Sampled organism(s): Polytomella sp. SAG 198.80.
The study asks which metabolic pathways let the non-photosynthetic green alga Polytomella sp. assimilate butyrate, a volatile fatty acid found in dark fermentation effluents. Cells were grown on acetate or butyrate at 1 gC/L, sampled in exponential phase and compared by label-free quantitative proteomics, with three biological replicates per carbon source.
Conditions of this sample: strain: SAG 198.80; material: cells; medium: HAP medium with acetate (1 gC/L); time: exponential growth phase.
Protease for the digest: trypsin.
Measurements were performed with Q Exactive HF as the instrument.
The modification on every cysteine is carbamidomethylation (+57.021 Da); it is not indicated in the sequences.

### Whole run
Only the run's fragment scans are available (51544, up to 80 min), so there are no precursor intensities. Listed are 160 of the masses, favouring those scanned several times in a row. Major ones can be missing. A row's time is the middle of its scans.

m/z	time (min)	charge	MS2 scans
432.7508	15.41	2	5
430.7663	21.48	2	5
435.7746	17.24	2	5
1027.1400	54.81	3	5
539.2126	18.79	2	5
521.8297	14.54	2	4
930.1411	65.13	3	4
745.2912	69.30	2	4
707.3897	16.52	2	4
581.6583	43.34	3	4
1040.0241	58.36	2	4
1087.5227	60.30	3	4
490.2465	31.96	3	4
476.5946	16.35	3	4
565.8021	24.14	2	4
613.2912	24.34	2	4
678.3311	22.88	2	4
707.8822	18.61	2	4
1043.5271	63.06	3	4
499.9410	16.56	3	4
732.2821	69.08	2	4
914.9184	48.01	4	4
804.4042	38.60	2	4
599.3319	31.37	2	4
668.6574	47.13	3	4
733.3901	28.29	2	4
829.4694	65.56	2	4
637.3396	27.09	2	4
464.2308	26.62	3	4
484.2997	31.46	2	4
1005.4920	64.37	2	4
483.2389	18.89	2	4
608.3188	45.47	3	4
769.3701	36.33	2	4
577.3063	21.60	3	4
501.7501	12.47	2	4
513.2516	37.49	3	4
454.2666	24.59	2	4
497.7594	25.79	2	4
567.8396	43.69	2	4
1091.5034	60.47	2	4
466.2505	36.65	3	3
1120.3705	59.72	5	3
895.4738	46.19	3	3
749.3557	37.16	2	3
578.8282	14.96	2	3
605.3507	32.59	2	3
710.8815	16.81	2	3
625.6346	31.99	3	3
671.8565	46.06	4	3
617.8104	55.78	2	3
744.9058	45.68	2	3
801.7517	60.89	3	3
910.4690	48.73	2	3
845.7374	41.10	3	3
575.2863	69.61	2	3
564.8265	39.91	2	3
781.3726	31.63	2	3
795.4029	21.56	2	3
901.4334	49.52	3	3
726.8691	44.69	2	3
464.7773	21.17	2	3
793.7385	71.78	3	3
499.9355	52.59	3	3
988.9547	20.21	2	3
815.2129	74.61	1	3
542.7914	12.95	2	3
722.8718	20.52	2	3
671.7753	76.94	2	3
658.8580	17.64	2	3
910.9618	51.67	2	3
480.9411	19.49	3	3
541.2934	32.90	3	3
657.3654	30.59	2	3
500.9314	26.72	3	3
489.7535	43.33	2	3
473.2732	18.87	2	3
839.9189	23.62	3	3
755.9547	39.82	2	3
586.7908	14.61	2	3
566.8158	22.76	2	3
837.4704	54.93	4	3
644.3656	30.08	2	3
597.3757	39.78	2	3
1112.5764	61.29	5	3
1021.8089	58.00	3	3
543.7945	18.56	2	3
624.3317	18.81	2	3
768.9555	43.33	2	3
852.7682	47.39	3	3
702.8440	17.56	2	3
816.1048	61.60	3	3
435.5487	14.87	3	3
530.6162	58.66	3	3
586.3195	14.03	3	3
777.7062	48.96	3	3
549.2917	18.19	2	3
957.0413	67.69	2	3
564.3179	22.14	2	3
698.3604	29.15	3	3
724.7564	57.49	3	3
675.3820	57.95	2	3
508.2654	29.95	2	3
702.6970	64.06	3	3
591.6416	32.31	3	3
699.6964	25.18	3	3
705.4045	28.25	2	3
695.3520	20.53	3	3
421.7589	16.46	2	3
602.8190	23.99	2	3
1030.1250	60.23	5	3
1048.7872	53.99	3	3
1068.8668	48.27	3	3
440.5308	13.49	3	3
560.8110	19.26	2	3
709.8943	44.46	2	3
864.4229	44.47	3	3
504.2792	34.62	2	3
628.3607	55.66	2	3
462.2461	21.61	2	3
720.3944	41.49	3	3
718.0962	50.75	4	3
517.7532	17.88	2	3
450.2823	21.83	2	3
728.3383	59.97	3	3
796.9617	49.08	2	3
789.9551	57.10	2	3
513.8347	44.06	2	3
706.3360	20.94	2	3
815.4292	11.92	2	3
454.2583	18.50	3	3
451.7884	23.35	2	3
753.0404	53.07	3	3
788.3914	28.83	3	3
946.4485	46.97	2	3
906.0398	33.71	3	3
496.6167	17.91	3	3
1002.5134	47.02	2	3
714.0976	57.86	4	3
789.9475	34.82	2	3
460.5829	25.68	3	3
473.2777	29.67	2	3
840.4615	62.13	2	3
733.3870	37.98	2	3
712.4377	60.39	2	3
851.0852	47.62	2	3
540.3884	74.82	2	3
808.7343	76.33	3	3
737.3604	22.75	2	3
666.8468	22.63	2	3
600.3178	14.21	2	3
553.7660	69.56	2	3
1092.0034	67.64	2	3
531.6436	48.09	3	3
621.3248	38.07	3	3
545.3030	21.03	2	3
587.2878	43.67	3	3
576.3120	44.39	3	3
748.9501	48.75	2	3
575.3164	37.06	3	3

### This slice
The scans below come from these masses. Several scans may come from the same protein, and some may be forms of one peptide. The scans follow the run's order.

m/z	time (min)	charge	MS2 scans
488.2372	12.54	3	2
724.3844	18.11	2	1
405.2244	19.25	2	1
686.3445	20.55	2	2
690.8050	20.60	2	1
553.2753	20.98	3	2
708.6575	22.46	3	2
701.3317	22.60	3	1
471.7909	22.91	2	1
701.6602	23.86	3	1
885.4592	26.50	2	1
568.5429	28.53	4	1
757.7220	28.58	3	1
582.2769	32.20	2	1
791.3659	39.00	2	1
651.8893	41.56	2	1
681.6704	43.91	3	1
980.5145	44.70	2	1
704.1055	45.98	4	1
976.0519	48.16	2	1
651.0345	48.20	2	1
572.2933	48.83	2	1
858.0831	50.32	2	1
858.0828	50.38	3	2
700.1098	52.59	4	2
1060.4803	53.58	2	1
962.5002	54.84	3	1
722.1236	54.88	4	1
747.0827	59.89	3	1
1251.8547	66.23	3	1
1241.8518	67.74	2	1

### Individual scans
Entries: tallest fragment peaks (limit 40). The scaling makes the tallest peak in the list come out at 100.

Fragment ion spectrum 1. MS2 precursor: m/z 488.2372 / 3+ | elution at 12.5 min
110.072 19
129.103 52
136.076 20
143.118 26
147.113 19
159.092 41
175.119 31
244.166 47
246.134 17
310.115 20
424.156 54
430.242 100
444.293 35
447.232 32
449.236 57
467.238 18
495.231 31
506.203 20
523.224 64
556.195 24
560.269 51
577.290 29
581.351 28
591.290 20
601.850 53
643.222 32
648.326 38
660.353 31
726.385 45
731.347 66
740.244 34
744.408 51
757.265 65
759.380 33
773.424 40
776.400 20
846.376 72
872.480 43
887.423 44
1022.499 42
Annotation:
147.11  y1+ +K
449.24  y5+
577.29  y6+ +Q
648.33  y7+ +A
776.40  y8+ +Q
129.10  y1-H2O+
560.27  y6-NH3+
887.42  y9-NH3+
143.12  a2+
Likeliest peptide: GLDCIQQAQSGTGK
Conf.: 90%

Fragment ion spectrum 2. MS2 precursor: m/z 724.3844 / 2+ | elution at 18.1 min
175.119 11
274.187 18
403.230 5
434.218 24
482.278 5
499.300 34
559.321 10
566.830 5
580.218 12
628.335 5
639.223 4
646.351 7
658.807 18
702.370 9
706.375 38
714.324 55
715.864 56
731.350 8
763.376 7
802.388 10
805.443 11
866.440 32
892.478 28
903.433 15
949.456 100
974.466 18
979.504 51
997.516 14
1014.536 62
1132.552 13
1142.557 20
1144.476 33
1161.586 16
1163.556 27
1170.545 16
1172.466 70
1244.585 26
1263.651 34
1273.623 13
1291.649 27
Annotation:
175.12  y1+ +R
434.22  y3+ +QM
763.38  y6+ +LTD
949.46  y7+ +W
1163.56  y9+ +VD
1291.65  y10+ +K
499.30  b4+
1014.54  b8+
482.28  b4-NH3+
997.52  b8-NH3+
715.86  parent-NH3++
Likeliest peptide: RKVDWLTDQMR
Conf.: 99%
Looks chimeric with: LAESAATASGEPWR, 2+, precursor 723.36. Ions: y6+ 731.35, y7+ 802.39, y8+ 903.43, y9+ 974.47

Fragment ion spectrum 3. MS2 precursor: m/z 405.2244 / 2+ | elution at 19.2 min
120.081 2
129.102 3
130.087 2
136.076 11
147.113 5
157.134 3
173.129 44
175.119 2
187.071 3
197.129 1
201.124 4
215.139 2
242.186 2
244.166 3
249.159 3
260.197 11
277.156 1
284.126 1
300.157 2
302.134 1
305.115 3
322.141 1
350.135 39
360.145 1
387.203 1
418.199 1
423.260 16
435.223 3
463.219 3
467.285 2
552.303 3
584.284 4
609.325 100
Annotation:
147.11  y1+ +K
260.20  y2+ +L
423.26  y3+ +Y
552.30  y4+ +E
609.33  y5+ +G
201.12  b2+ +SL
129.10  y1-H2O+
130.09  y1-NH3+
242.19  y2-H2O+
173.13  a2+
187.07  internal-GE
249.16  internal-YL-CO
277.16  internal-YL
300.16  internal-LGE
350.14  internal-GEY
463.22  internal-LGEY
136.08  imm. Y
Likeliest peptide: SLGEYLK
Conf.: 99%

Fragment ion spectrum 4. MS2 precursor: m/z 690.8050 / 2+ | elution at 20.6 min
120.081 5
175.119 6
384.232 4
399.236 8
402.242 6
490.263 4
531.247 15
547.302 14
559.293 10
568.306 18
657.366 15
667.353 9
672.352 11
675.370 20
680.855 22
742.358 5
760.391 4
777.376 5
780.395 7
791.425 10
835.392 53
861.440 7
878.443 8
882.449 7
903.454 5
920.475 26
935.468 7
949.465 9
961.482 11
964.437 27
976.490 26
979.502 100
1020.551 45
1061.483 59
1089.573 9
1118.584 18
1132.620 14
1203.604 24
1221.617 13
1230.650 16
Annotation:
175.12  y1+ +R
547.30  y5+
835.39  y7+ +CQ
964.44  y8+ +E
1061.48  y9+ +P
531.25  y9++
120.08  imm. F
Likeliest peptide: FGDPECQGLMAR
Conf.: 99%

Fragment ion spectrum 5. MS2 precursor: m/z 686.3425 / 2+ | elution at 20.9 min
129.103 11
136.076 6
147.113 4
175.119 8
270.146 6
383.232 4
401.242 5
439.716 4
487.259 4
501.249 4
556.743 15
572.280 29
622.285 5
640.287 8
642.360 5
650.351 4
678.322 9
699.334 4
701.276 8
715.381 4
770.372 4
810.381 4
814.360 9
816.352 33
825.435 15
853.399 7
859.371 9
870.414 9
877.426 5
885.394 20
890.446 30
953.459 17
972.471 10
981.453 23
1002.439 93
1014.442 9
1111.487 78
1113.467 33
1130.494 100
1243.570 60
Annotation:
175.12  y1+ +R
501.25  y3+ +YY
572.28  y4+ +A
816.35  y6+ +ED
1002.44  y7+ +W
1130.49  y8+ +Q
1243.57  y9+ +I
622.29  y9++
1113.47  y8-NH3+
556.74  y8-H2O++
136.08  imm. Y
Likeliest peptide: KIQWEDAYYR
Conf.: 99%

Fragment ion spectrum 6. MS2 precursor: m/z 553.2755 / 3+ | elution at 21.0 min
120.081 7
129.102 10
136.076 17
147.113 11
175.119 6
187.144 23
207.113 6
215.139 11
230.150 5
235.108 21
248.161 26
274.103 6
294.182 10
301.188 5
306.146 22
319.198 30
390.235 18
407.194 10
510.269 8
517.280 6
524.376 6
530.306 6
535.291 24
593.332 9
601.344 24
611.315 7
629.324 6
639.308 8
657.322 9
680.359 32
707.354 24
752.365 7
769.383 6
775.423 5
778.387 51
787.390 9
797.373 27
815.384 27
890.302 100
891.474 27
Annotation:
147.11  y1+ +K
294.18  y2+ +F
593.33  y5+ +GEI
680.36  y6+ +S
657.32  b5+
815.38  b7+ +TG
129.10  y1-H2O+
390.24  y3-NH3+
510.27  b4-H2O+
639.31  b5-H2O+
797.37  b7-H2O+
215.14  a2+
629.32  a5+
274.10  internal-SGE
120.08  imm. F
136.08  imm. Y
Likeliest peptide: ELREETGYSGEIFK
Conf.: 90%

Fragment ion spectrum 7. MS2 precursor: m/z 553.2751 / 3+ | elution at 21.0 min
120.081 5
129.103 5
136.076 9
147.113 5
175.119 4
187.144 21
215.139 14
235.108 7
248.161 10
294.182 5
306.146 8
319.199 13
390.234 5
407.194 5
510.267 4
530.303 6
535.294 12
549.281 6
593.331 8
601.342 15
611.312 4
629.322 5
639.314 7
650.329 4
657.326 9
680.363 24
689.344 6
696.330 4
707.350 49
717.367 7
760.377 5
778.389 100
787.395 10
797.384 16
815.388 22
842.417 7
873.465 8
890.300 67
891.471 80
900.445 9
Same precursor as scan 6 and at about the same time. The peaks in common include that scan's b5+, b7+, y1+, y2+, y5+ and y6+.
Annotation:
147.11  y1+ +K
294.18  y2+ +F
593.33  y5+ +GEI
680.36  y6+ +S
900.45  y8+ +GY
657.33  b5+
815.39  b7+ +TG
129.10  y1-H2O+
510.27  b4-H2O+
639.31  b5-H2O+
797.38  b7-H2O+
215.14  a2+
629.32  a5+
787.40  a7+
120.08  imm. F
136.08  imm. Y
Likeliest peptide: ELREETGYSGEIFK
Conf.: 99%
Looks chimeric with: TLIAGTLTCR, 2+, precursor 553.31. Ions: y1+ 175.12, y4+ 549.28, y5+ 650.33, y6+ 707.35, y7+ 778.39, y8+ 891.47

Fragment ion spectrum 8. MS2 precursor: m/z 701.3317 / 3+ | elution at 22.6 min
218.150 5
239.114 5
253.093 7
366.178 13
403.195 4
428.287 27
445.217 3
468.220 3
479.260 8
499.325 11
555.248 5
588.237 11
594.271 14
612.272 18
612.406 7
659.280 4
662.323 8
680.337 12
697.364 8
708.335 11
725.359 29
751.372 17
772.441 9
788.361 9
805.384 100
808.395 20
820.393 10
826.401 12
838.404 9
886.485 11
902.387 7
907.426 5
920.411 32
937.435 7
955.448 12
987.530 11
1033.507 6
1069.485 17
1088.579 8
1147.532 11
Annotation:
218.15  y2+ +AK
708.34  y6+
805.38  y7+ +P
403.20  y7++
920.41  y8+ +D
1033.51  y9+ +L
1147.53  y10+ +N
239.11  b2+ +TH
468.22  b5+ +ASA
555.25  b6+ +S
612.27  b7+ +G
725.36  b8+ +L
826.40  b9+ +T
955.45  b10+ +E
1069.49  b11+ +N
788.36  y7-NH3+
902.39  y8-H2O+
594.27  b7-H2O+
808.40  b9-H2O+
937.44  b10-H2O+
697.36  a8+
588.24  internal-PNNFD
659.28  internal-PNNFDA
Likeliest peptide: THASASGLTENLDPNNFDAK
Conf.: 99%

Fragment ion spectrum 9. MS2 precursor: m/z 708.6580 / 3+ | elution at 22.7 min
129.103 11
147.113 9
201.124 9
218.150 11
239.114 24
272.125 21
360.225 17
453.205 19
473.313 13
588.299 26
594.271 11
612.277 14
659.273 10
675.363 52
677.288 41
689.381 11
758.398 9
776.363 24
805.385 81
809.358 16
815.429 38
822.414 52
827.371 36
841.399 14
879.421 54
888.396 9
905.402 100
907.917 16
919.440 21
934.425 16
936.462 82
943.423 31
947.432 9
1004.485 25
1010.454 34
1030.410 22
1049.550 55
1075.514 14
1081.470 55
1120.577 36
Annotation:
147.11  y1+ +K
218.15  y2+ +A
805.39  y7+
907.92  y17++
239.11  b2+ +TH
612.28  b7+
129.10  y1-H2O+
201.12  y2-NH3+
776.36  y14-H2O++
934.43  y18-H2O++
Likeliest peptide: THASASGLTENLDPNNFDAK with a sodium ion in place of a proton (+21.982 Da); the site is not settled
Conf.: 40%

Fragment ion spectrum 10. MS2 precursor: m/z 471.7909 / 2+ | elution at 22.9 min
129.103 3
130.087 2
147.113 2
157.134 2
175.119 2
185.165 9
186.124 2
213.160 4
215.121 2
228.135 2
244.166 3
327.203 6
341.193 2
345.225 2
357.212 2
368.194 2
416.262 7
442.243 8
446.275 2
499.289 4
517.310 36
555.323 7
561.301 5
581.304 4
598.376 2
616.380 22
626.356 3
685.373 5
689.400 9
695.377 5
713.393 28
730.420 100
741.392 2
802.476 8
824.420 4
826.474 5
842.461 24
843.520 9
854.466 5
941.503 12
Annotation:
175.12  y1+ +R
345.23  y3+ +LG
416.26  y4+ +A
517.31  y5+ +T
616.38  y6+ +V
730.42  y7+ +N
213.16  b2+ +VL
327.20  b3+ +N
713.39  y7-NH3+
826.47  y8-NH3+
185.17  a2+
228.14  internal-LN
Likeliest peptide: VLNVTALGR
Conf.: 99%
Looks chimeric with: IGTAEVESALTGHK, 3+, precursor 471.59. Ions: y1+ 147.11, y3+ 341.19, y4+ 442.24, y5+ 555.32, y9+ 941.50

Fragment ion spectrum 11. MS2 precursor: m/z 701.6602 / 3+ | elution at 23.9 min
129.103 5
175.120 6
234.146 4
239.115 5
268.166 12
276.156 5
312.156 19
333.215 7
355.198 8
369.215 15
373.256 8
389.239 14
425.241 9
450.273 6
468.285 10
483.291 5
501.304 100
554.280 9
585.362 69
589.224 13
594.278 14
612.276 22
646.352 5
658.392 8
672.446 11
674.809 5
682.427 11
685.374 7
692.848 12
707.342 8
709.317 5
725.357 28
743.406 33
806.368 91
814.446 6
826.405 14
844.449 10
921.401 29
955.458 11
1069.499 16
Annotation:
594.28  y5+
709.32  y6+ +N[Deamidated]
806.37  y7+ +P
921.40  y8+ +D
239.12  b2+ +TH
612.28  b7+
725.36  b8+ +L
826.41  b9+ +T
955.46  b10+ +E
1069.50  b11+ +N
129.10  y1-H2O+
707.34  b8-H2O+
589.22  internal-PN[Deamidated]NFD
Likeliest peptide: THASASGLTENLDPN[Deamidated]NFDAK
Conf.: 50%
Other possibilities: THASASGLTENLDPNN[Deamidated]FDAK (confidence 45%)
Same sequence; the site is what is uncertain.

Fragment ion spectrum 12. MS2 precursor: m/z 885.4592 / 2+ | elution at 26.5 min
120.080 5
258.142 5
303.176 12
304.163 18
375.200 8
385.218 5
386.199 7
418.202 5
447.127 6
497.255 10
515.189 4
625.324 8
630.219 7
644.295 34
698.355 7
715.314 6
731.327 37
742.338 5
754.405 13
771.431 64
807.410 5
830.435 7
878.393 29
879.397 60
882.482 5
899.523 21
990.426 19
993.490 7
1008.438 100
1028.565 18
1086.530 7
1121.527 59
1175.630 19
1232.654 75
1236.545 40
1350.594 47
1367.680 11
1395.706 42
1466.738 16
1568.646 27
Annotation:
771.43  y7+
899.52  y8+ +K
1028.57  y9+ +E
1175.63  y10+ +F
1232.65  y11+ +G
1395.71  y12+ +Y
698.36  y12++
1466.74  y13+ +A
807.41  y14++ +F
304.16  b3+ +GVF
375.20  b4+ +A
742.34  b7+ +YGF
1367.68  b13+
258.14  y2-NH3+
385.22  y3-H2O+
386.20  y3-NH3+
754.41  y7-NH3+
882.48  y8-NH3+
625.32  internal-PSAIQQ
120.08  imm. F
Likeliest peptide: GVFAYGFEKPSAIQQK
Conf.: 99%

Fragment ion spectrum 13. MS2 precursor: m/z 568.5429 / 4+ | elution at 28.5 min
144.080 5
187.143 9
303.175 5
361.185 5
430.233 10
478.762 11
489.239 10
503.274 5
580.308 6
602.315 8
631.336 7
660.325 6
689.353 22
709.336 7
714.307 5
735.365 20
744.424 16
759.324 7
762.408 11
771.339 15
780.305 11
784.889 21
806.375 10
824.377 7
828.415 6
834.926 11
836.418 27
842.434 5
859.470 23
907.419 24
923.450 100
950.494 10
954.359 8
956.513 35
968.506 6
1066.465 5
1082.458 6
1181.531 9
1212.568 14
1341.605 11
Annotation:
503.27  y4+
631.34  y5+ +Q
744.42  y6+ +L
968.51  y8+ +SH
1212.57  y10+ +DE
1341.61  y11+ +E
735.37  y12++ +K
784.89  y13++ +V
950.49  y8-H2O+
361.19  internal-NFV
Likeliest peptide: GTAINFVVKEDESHLQDIQK
Conf.: 90%

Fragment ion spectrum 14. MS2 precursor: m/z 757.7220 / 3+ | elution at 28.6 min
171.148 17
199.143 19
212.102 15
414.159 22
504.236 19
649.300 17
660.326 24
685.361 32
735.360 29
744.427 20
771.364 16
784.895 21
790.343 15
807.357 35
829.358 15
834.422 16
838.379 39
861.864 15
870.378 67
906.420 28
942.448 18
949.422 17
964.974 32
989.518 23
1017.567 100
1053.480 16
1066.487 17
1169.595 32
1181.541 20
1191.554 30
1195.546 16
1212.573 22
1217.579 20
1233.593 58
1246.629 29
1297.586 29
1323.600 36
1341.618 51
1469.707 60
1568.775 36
The same neutral mass as scan 13, at another charge and at about the same time. Shared peaks include that scan's y6+, y10+, y11+, y12++ and y13++.
Annotation:
744.43  y6+
1212.57  y10+
1341.62  y11+ +E
1469.71  y12+ +K
735.36  y12++
1568.78  y13+ +V
784.90  y13++
834.42  y14++ +V
964.97  y16++ +NF
942.45  b17++
1195.55  y10-NH3+
1323.60  y11-H2O+
212.10  b3-H2O+
685.36  b7-H2O+
Likeliest peptide: GTAINFVVKEDESHLQDIQK
Conf.: 90%

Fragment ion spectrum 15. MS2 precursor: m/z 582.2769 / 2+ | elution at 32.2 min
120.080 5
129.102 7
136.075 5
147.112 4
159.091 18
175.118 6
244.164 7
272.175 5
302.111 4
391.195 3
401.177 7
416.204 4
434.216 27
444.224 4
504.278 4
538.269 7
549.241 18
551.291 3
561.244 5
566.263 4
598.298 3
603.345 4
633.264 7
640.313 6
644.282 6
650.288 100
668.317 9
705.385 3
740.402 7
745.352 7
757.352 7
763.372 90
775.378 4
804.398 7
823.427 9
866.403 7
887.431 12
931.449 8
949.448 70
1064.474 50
Relative to scan 2, this peptide measures about 284.22 Da lighter. The peaks in common include scan 2's y1+, y3+, y6+ and y7+.
Annotation:
175.12  y1+ +R
434.22  y3+ +QM
549.24  y4+ +D
650.29  y5+ +T
763.37  y6+ +L
949.45  y7+ +W
1064.47  y8+ +D
401.18  b3+ +VDW
416.20  y3-H2O+
633.26  y5-NH3+
302.11  internal-DW
159.09  imm. W
Likeliest peptide: VDWLTDQMR
Conf.: 99%

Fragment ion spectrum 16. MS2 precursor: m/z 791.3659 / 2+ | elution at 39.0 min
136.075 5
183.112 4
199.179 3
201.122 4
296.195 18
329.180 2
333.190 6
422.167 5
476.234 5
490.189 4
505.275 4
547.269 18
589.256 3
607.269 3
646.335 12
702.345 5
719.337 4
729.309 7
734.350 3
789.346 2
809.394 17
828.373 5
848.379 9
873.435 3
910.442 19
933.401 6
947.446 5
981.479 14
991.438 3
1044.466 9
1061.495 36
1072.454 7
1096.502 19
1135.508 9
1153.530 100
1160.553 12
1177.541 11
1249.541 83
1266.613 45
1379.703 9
Annotation:
333.19  y2+ +WK
719.34  y5+ +RDD
848.38  y6+ +E
947.45  y7+ +V
1061.50  y8+ +N
1160.55  y9+ +V
422.17  b3+ +[Gln->pyro-Glu]-QFY
734.35  b6+ +VNV
1249.54  b10+
1044.47  y8-NH3+
136.08  imm. Y
Likeliest peptide: [Gln->pyro-Glu]-QFYVNVERDDWK
Conf.: 99%
Looks chimeric with: VTLLGDATYVAEEAK, 2+, precursor 790.41. Ions: b2+ 201.12, y4+ 476.23, y5+ 547.27, y6+ 646.34, y7+ 809.39, y8+ 910.44, y9+ 981.48, y10+ 1096.50, y11+ 1153.53, y12+ 1266.61

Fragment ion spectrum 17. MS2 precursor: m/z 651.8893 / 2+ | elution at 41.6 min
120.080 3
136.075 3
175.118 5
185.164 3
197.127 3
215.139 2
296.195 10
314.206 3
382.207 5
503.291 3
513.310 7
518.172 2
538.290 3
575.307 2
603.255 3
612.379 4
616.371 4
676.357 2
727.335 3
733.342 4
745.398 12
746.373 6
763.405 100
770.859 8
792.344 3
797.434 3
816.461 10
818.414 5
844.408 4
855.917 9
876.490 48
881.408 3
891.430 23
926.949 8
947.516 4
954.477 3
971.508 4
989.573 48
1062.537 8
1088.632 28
Annotation:
175.12  y1+ +R
538.29  y4+ +SLY
763.41  y6+ +PQ
382.21  y6++
876.49  y7+ +L
989.57  y8+ +I
1088.63  y9+ +V
215.14  b2+ +LT
314.21  b3+ +V
745.40  y6-H2O+
746.37  y6-NH3+
197.13  b2-H2O+
296.20  b3-H2O+
136.08  imm. Y
Likeliest peptide: LTVILPQSLYR
Conf.: 99%

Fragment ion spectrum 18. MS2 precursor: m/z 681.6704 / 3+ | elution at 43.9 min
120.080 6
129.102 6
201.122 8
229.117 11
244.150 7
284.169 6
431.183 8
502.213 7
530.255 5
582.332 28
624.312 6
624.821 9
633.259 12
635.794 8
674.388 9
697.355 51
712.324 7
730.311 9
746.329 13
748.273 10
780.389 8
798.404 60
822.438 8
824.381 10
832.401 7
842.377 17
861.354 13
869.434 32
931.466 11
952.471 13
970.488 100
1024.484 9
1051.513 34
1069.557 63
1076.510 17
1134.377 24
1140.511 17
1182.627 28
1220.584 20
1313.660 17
Annotation:
284.17  y2+ +HK
582.33  y5+ +GQL
697.36  y6+ +N[Deamidated]
798.40  y7+ +T
869.43  y8+ +A
970.49  y9+ +T
1069.56  y10+ +V
1182.63  y11+ +L
1313.66  y12+ +M
229.12  b2+ +LD
730.31  b7+
861.35  b8+ +M
129.10  y1-H2O+
780.39  y7-H2O+
952.47  y9-H2O+
201.12  a2+
Likeliest peptide: LDSDLADMLVTATN[Deamidated]GQLHK
Conf.: 98%

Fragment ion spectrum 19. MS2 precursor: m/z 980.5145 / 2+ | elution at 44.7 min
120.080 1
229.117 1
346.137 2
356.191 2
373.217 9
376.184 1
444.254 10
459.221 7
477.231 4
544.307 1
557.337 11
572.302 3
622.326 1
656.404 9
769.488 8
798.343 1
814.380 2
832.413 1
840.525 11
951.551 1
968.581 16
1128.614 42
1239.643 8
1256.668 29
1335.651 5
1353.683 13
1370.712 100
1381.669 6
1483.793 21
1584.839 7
Annotation:
373.22  y3+ +PTR
444.25  y4+ +A
557.34  y5+ +L
656.40  y6+ +V
769.49  y7+ +L
840.53  y8+ +A
968.58  y9+ +Q
1128.61  y10+ +C
1256.67  y11+ +Q
1370.71  y12+ +N
1483.79  y13+ +I
1584.84  y14+ +T
229.12  b2+ +LD
376.18  b3+ +F
477.23  b4+ +T
832.41  b7+ +INQ
356.19  y3-NH3+
951.55  y9-NH3+
1239.64  y11-NH3+
1353.68  y12-NH3+
459.22  b4-H2O+
572.30  b5-H2O+
120.08  imm. F
Likeliest peptide: LDFTINQCQALVLAPTR
Conf.: 99%

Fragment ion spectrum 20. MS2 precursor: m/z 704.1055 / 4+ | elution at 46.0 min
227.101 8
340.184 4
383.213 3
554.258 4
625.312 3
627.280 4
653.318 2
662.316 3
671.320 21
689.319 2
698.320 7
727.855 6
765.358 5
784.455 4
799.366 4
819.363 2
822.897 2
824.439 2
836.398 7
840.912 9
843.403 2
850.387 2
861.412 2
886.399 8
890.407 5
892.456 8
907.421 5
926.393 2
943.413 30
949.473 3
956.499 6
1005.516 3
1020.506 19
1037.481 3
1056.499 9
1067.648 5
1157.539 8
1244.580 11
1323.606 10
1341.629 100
Annotation:
383.21  y3+ +AHR
627.28  y5+ +ED
698.32  y6+ +A
799.37  y7+ +T
886.40  y8+ +S
943.41  y9+ +G
1056.50  y10+ +L
1157.54  y11+ +T
1244.58  y12+ +S
1341.63  y13+ +P
671.32  y13++
727.86  y14++ +I
840.91  y16++ +PE
765.36  b6+
949.47  b8+ +LA
1020.51  b9+ +A
926.39  y9-NH3+
1323.61  y13-H2O+
662.32  y13-H2O++
861.41  b7-NH3+
227.10  internal-PE
340.18  internal-IPE
625.31  internal-PEIPST
Likeliest peptide: LKM[Oxidation]DNFLAAIPEIPSTLGSTAEDAHR
Conf.: 99%

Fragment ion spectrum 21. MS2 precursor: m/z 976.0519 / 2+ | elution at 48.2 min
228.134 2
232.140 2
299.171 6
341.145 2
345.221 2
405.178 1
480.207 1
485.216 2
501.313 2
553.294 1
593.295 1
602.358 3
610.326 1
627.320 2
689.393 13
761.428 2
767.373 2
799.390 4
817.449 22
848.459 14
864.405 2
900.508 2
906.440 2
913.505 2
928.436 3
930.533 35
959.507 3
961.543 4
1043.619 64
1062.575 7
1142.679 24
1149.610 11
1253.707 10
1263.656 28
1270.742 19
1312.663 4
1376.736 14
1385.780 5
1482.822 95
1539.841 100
Annotation:
232.14  y2+ +GR
345.22  y3+ +I
501.31  y5+ +GV
602.36  y6+ +T
689.39  y7+ +S
817.45  y8+ +Q
930.53  y9+ +L
1043.62  y10+ +L
1142.68  y11+ +V
1270.74  y12+ +Q
1385.78  y13+ +D
1482.82  y14+ +P
1539.84  y15+ +G
299.17  b3+ +ALN
913.51  y9-NH3+
1253.71  y12-NH3+
761.43  y15-H2O++
228.13  internal-LN
341.15  internal-PDQ
553.29  internal-PDQVL
Likeliest peptide: ALNLGPDQVLLQSTGVIGR
Conf.: 99%

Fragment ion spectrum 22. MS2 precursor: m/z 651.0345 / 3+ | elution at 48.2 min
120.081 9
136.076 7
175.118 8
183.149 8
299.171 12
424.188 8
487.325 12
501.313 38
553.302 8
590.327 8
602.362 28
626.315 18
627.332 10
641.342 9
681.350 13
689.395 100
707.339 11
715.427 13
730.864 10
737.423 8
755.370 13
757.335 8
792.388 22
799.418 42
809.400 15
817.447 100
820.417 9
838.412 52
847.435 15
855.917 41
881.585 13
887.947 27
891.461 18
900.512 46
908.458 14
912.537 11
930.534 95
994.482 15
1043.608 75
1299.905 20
The same neutral mass as scan 21, at another charge and at about the same time. The peaks in common include that scan's b3+, y5+, y6+, y7+, y8+, y9+ and y10+.
Annotation:
175.12  y1+ +R
501.31  y5+
602.36  y6+ +T
689.40  y7+ +S
817.45  y8+ +Q
930.53  y9+ +L
1043.61  y10+ +L
299.17  b3+ +ALN
681.35  b7+
809.40  b8+ +Q
912.54  y9-H2O+
792.39  b8-NH3+
891.46  b9-NH3+
Likeliest peptide: ALNLGPDQVLLQSTGVIGR
Conf.: 99%

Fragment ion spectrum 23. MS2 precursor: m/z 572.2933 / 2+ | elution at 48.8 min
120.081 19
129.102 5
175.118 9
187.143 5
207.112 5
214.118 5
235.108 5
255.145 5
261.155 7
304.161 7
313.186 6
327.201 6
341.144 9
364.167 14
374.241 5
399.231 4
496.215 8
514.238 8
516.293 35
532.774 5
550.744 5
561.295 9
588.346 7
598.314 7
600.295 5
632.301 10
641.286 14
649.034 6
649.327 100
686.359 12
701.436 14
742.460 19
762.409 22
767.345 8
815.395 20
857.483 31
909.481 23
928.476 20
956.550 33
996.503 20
Annotation:
175.12  y1+ +R
304.16  y2+ +E
649.33  y5+ +PFT
762.41  y6+ +L
909.48  y7+ +F
996.50  y8+ +S
235.11  b2+ +FS
632.30  y5-NH3+
364.17  b3-H2O+
207.11  a2+
120.08  imm. F
Likeliest peptide: FSFLPFTER
Conf.: 99%

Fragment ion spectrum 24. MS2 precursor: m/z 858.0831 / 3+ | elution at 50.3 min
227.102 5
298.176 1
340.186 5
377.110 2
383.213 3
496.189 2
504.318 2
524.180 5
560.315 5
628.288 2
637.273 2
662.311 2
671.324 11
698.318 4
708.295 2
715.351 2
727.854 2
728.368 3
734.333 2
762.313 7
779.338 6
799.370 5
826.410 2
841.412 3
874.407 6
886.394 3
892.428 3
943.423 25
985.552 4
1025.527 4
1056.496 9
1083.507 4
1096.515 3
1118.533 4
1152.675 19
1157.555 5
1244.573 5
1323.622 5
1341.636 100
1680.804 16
Relative to scan 20, the neutral mass is about 241.17 Da lighter. Shared peaks include that scan's y8+, y9+, y10+, y11+, y12+, y13+, y13++ and y14++. Moved by the same mass: that scan's b6+ to 524.18 (b4+ here), b8+ to 708.30 (b6+ here), b9+ to 779.34 (b7+ here).
Annotation:
383.21  y3+ +AHR
698.32  y6+ +AED
799.37  y7+ +T
886.39  y8+ +S
943.42  y9+ +G
1056.50  y10+ +L
1157.56  y11+ +T
1244.57  y12+ +S
1341.64  y13+ +P
671.32  y13++
727.85  y14++ +I
1680.80  y16+ +PE
377.11  b3+ +M[Oxidation]DN
524.18  b4+ +F
637.27  b5+ +L
708.30  b6+ +A
779.34  b7+ +A
892.43  b8+ +I
1118.53  b10+ +PE
1323.62  y13-H2O+
662.31  y13-H2O++
762.31  b7-NH3+
874.41  b8-H2O+
496.19  a4+
227.10  internal-PE
298.18  internal-IPS
340.19  internal-IPE
Likeliest peptide: M[Oxidation]DNFLAAIPEIPSTLGSTAEDAHR
Conf.: 99%

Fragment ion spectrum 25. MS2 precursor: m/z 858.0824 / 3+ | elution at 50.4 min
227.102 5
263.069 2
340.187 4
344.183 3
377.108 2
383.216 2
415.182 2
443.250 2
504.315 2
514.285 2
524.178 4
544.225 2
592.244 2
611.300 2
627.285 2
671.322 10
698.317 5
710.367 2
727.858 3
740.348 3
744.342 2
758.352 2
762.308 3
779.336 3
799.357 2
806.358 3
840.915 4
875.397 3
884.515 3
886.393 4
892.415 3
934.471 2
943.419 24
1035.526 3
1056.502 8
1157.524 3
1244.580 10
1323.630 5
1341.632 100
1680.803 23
Same precursor as scan 24 and at about the same time. Recurring here: that scan's y8+, y9+, y10+, y12+, y13+, y13++, y14++ and y16+.
Annotation:
383.22  y3+ +AHR
627.29  y5+ +ED
698.32  y6+ +A
799.36  y7+ +T
886.39  y8+ +S
943.42  y9+ +G
1056.50  y10+ +L
1244.58  y12+ +ST
1341.63  y13+ +P
671.32  y13++
727.86  y14++ +I
1680.80  y16+ +PE
840.92  y16++
263.07  b2+ +M[Oxidation]D
377.11  b3+ +N
524.18  b4+ +F
779.34  b7+ +LAA
892.42  b8+ +I
1323.63  y13-H2O+
762.31  b7-NH3+
875.40  b8-NH3+
227.10  internal-PE
340.19  internal-IPE
Likeliest peptide: M[Oxidation]DNFLAAIPEIPSTLGSTAEDAHR
Conf.: 99%

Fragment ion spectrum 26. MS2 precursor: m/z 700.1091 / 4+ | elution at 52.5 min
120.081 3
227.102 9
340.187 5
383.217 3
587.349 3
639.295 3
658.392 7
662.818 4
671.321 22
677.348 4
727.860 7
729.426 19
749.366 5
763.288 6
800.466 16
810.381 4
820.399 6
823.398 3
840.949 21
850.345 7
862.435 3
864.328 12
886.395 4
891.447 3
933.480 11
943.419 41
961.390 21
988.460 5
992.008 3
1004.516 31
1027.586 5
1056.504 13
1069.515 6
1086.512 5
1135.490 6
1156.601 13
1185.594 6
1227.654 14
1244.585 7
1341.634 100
Relative to scan 20, the neutral mass is about 15.99 Da lighter. Shared peaks include that scan's y3+, y8+, y9+, y10+, y12+, y13+, y13++ and y14++. Shifted by that mass: that scan's b6+ to 749.37, b8+ to 933.48, b9+ to 1004.52.
Annotation:
383.22  y3+ +AHR
886.40  y8+
943.42  y9+ +G
1056.50  y10+ +L
1244.59  y12+ +ST
1341.63  y13+ +P
671.32  y13++
727.86  y14++ +I
749.37  b6+
862.44  b7+ +L
933.48  b8+ +A
1004.52  b9+ +A
662.82  y13-NH3++
227.10  internal-PE
340.19  internal-IPE
120.08  imm. F
Likeliest peptide: LKMDNFLAAIPEIPSTLGSTAEDAHR
Conf.: 90%

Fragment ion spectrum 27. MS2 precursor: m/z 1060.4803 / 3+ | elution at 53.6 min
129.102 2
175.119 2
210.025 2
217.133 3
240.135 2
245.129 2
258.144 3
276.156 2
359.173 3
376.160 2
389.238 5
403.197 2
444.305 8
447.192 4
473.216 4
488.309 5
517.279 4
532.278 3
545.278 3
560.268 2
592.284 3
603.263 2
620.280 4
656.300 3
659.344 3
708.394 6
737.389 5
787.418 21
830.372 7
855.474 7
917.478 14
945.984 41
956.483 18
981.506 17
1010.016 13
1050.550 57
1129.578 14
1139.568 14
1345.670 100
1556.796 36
Annotation: no assignments
Likeliest peptide: no peptide assigned

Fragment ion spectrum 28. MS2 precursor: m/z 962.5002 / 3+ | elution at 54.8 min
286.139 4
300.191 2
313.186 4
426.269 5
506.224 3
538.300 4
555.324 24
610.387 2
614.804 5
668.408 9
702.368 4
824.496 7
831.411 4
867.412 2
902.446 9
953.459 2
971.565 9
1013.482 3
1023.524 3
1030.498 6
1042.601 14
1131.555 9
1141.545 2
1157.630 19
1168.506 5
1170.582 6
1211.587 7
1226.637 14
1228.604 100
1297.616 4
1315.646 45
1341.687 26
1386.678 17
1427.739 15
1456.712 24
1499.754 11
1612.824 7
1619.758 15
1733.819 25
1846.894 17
Annotation:
702.37  y5+
831.41  y6+ +E
902.45  y7+ +A
1030.50  y8+ +Q
1131.56  y9+ +T
1228.60  y10+ +P
614.80  y10++
1341.69  y11+ +L
1456.71  y12+ +D
1733.82  y14+ +NY
867.41  y14++
1846.89  y15+ +I
286.14  b3+ +GID
1013.48  y8-NH3+
1211.59  y10-NH3+
300.19  internal-VSL
506.22  internal-INYD
Likeliest peptide: GIDVQQVSLVINYDLPTQAENYLHR
Conf.: 99%

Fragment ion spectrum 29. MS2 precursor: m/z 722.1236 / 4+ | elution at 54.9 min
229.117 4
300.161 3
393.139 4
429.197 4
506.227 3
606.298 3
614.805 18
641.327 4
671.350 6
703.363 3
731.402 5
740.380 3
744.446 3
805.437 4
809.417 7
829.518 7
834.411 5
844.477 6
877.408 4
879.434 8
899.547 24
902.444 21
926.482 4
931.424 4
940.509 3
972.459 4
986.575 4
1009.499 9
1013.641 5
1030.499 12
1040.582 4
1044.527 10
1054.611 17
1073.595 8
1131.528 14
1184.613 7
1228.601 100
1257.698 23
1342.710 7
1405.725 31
The same neutral mass as scan 28, at another charge and at about the same time. Recurring here: scan 28's y7+, y8+, y10+ and y10++.
Annotation:
902.44  y7+
1030.50  y8+ +Q
1228.60  y10+ +PT
614.81  y10++
671.35  y11++ +L
641.33  b6+
740.38  b7+ +V
940.51  b9+ +SL
606.30  y10-NH3++
1405.73  y24-H2O++
809.42  b8-H2O+
229.12  internal-ID
393.14  internal-NYD
Likeliest peptide: GIDVQQVSLVINYDLPTQAENYLHR
Conf.: 90%

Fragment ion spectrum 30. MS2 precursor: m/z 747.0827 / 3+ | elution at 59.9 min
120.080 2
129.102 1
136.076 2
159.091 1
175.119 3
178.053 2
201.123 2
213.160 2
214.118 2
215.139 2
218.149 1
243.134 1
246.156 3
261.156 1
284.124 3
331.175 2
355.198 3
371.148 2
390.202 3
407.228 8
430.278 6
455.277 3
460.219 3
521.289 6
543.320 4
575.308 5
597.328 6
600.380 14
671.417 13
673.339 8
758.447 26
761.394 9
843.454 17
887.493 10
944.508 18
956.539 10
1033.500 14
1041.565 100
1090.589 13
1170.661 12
Annotation:
175.12  y1+ +R
430.28  y4+ +AAL
600.38  y6+ +AV
671.42  y7+ +A
758.45  y8+ +S
887.49  y9+ +E
944.51  y10+ +G
1041.57  y11+ +P
521.29  y11++
213.16  b2+ +IV
455.28  b4+ +LE
843.45  b8+
956.54  b9+ +L
215.14  internal-LE-CO
243.13  internal-LE
284.12  internal-EPG
355.20  internal-PSGL
390.20  internal-LEF
120.08  imm. F
Likeliest peptide: IVLEFPSGLIEPGESAAVAALR
Conf.: 99%

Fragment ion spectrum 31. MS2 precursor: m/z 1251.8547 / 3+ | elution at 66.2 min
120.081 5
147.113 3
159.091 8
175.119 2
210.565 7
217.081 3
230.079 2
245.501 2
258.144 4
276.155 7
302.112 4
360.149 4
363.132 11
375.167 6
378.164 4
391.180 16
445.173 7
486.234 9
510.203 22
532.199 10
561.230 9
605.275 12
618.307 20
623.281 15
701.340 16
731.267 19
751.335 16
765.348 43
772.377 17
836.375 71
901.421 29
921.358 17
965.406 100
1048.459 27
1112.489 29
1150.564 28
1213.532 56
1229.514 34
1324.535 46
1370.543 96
Annotation:
147.11  y1+ +K
276.16  y2+ +E
391.18  y3+ +D
618.31  y5+ +NL
765.35  y6+ +M[Oxidation]
836.38  y7+ +A
965.41  y8+ +E
1112.49  y9+ +F
1213.53  y10+ +T
363.13  b3+ +M[Oxidation]SQ
510.20  b4+ +F
623.28  b5+ +I
751.34  b6+ +Q
1370.54  b11+
258.14  y2-H2O+
701.34  y6-CH4SO+
772.38  y7-CH4SO+
901.42  y8-CH4SO+
605.28  b5-H2O+
217.08  internal-TD
302.11  internal-DW
375.17  internal-M[Oxidation]NL
378.16  internal-FET
445.17  internal-WEE
532.20  internal-TDWE
120.08  imm. F
159.09  imm. W
Likeliest peptide: M[Oxidation]SQFIQNEDNFFTDWEESFETFEAM[Oxidation]NLDEK
Conf.: 90%

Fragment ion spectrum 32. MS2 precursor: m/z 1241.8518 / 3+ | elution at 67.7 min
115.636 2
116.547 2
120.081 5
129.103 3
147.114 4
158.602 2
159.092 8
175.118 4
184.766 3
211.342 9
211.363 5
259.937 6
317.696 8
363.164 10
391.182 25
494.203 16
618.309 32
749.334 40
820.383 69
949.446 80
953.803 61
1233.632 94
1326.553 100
Annotation:
147.11  y1+ +K
391.18  y3+ +DE
618.31  y5+ +NL
820.38  y7+ +AM
949.45  y8+ +E
494.20  b4+
129.10  y1-H2O+
363.16  internal-SQF
120.08  imm. F
159.09  imm. W
Likeliest peptide: MSQFIQNEDNFFTDWEESFETFEAMNLDEK selected as M+2
Conf.: 20%
Other possibilities: MSQFIQNEDN[Deamidated]FFTDWEESFETFEAMNLDEK selected as M+1 (confidence 15%); MSQFIQN[Deamidated]EDNFFTDWEESFETFEAMNLDEK selected as M+1 (confidence 15%)
Either deamidation, or the instrument picked a heavier isotope.

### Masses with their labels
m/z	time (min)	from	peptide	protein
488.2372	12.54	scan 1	GLDCIQQAQSGTGK	RNA helicase (A0A7S0VIB7)
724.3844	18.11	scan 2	RKVDWLTDQMR	RNA helicase (A0A7S0VIB7)
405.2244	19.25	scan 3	SLGEYLK	RNA helicase (A0A7S0VIB7)
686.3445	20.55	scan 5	KIQWEDAYYR	phosphoribosylamine--glycine ligase (A0A7S0VGP5)
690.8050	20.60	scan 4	FGDPECQGLMAR	phosphoribosylamine--glycine ligase (A0A7S0VGP5)
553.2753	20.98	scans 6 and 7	ELREETGYSGEIFK	Nudix hydrolase domain-containing protein (A0A7S0VFH7)
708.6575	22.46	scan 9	THASASGLTENLDPNNFDAK, carrying a sodium ion in place of a proton (+21.982 Da) at an undetermined site (only a guess)	RNA helicase (A0A7S0VIB7), if the peptide is right
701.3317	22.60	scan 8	THASASGLTENLDPNNFDAK	RNA helicase (A0A7S0VIB7)
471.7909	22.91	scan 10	VLNVTALGR	phosphoribosylamine--glycine ligase (A0A7S0VGP5)
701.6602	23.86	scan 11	THASASGLTENLDPN[Deamidated]NFDAK (site uncertain)	RNA helicase (A0A7S0VIB7)
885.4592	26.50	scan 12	GVFAYGFEKPSAIQQK	RNA helicase (A0A7S0VIB7)
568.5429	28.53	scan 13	GTAINFVVKEDESHLQDIQK	RNA helicase (A0A7S0VIB7)
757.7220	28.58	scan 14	GTAINFVVKEDESHLQDIQK	RNA helicase (A0A7S0VIB7)
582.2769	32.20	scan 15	VDWLTDQMR	RNA helicase (A0A7S0VIB7)
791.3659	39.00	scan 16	[Gln->pyro-Glu]-QFYVNVERDDWK	RNA helicase (A0A7S0VIB7)
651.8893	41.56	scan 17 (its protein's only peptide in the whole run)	LTVILPQSLYR	Uncharacterized protein (A0A7S0YIP5) (rests on one peptide)
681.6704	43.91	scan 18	LDSDLADMLVTATN[Deamidated]GQLHK	phosphoribosylamine--glycine ligase (A0A7S0VGP5)
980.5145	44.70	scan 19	LDFTINQCQALVLAPTR	RNA helicase (A0A7S0VIB7)
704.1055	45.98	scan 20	LKM[Oxidation]DNFLAAIPEIPSTLGSTAEDAHR	Arginine biosynthesis protein (A6XGV4)
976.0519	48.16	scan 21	ALNLGPDQVLLQSTGVIGR	Arginine biosynthesis protein (A6XGV4)
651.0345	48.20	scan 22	ALNLGPDQVLLQSTGVIGR	Arginine biosynthesis protein (A6XGV4)
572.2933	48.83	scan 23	FSFLPFTER	Nudix hydrolase domain-containing protein (A0A7S0VFH7)
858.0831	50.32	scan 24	M[Oxidation]DNFLAAIPEIPSTLGSTAEDAHR	Arginine biosynthesis protein (A6XGV4)
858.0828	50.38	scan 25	M[Oxidation]DNFLAAIPEIPSTLGSTAEDAHR	Arginine biosynthesis protein (A6XGV4)
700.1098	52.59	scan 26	LKMDNFLAAIPEIPSTLGSTAEDAHR	Arginine biosynthesis protein (A6XGV4)
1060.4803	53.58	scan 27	unknown	-
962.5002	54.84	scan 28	GIDVQQVSLVINYDLPTQAENYLHR	RNA helicase (A0A7S0VIB7)
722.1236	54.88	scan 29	GIDVQQVSLVINYDLPTQAENYLHR	RNA helicase (A0A7S0VIB7)
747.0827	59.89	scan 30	IVLEFPSGLIEPGESAAVAALR	Nudix hydrolase domain-containing protein (A0A7S0VFH7)
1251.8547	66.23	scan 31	M[Oxidation]SQFIQNEDNFFTDWEESFETFEAM[Oxidation]NLDEK	RNA helicase (A0A7S0VIB7)
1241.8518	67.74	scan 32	MSQFIQNEDNFFTDWEESFETFEAMNLDEK selected as M+2 (only a guess)	RNA helicase (A0A7S0VIB7), if the peptide is right

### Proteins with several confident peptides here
- Scans 1, 2, 3, 8, 11, 12, 13, 14, 15, 16, 19, 28, 29 and 31: 11 peptides of RNA helicase (PPAR00522_LOCUS20516, A0A7S0VIB7, Polytomella parva). These scans cover residues 10-59, 63-78, 86-99, 111-127, 139-145, 264-275, 299-309, 351-375 and 386-405 of its 422 residues. Scans 9 and 32 may belong here too.
- Scans 4, 5, 10 and 18: 4 peptides of phosphoribosylamine--glycine ligase (PPAR00522_LOCUS16415, A0A7S0VGP5, Polytomella parva). These scans cover residues 332-362, 424-432 and 447-456 of its 470 residues.
- Scans 6, 7, 23 and 30: 3 peptides of Nudix hydrolase domain-containing protein (PPAR00522_LOCUS17826, A0A7S0VFH7, Polytomella parva). These scans cover residues 105-140 and 320-328 of its 403 residues.
- Scans 20, 21, 22, 24, 25 and 26: 3 peptides of Arginine biosynthesis protein (A6XGV4, Polytomella parva). These scans cover residues 144-162 and 164-189 of its 200 residues.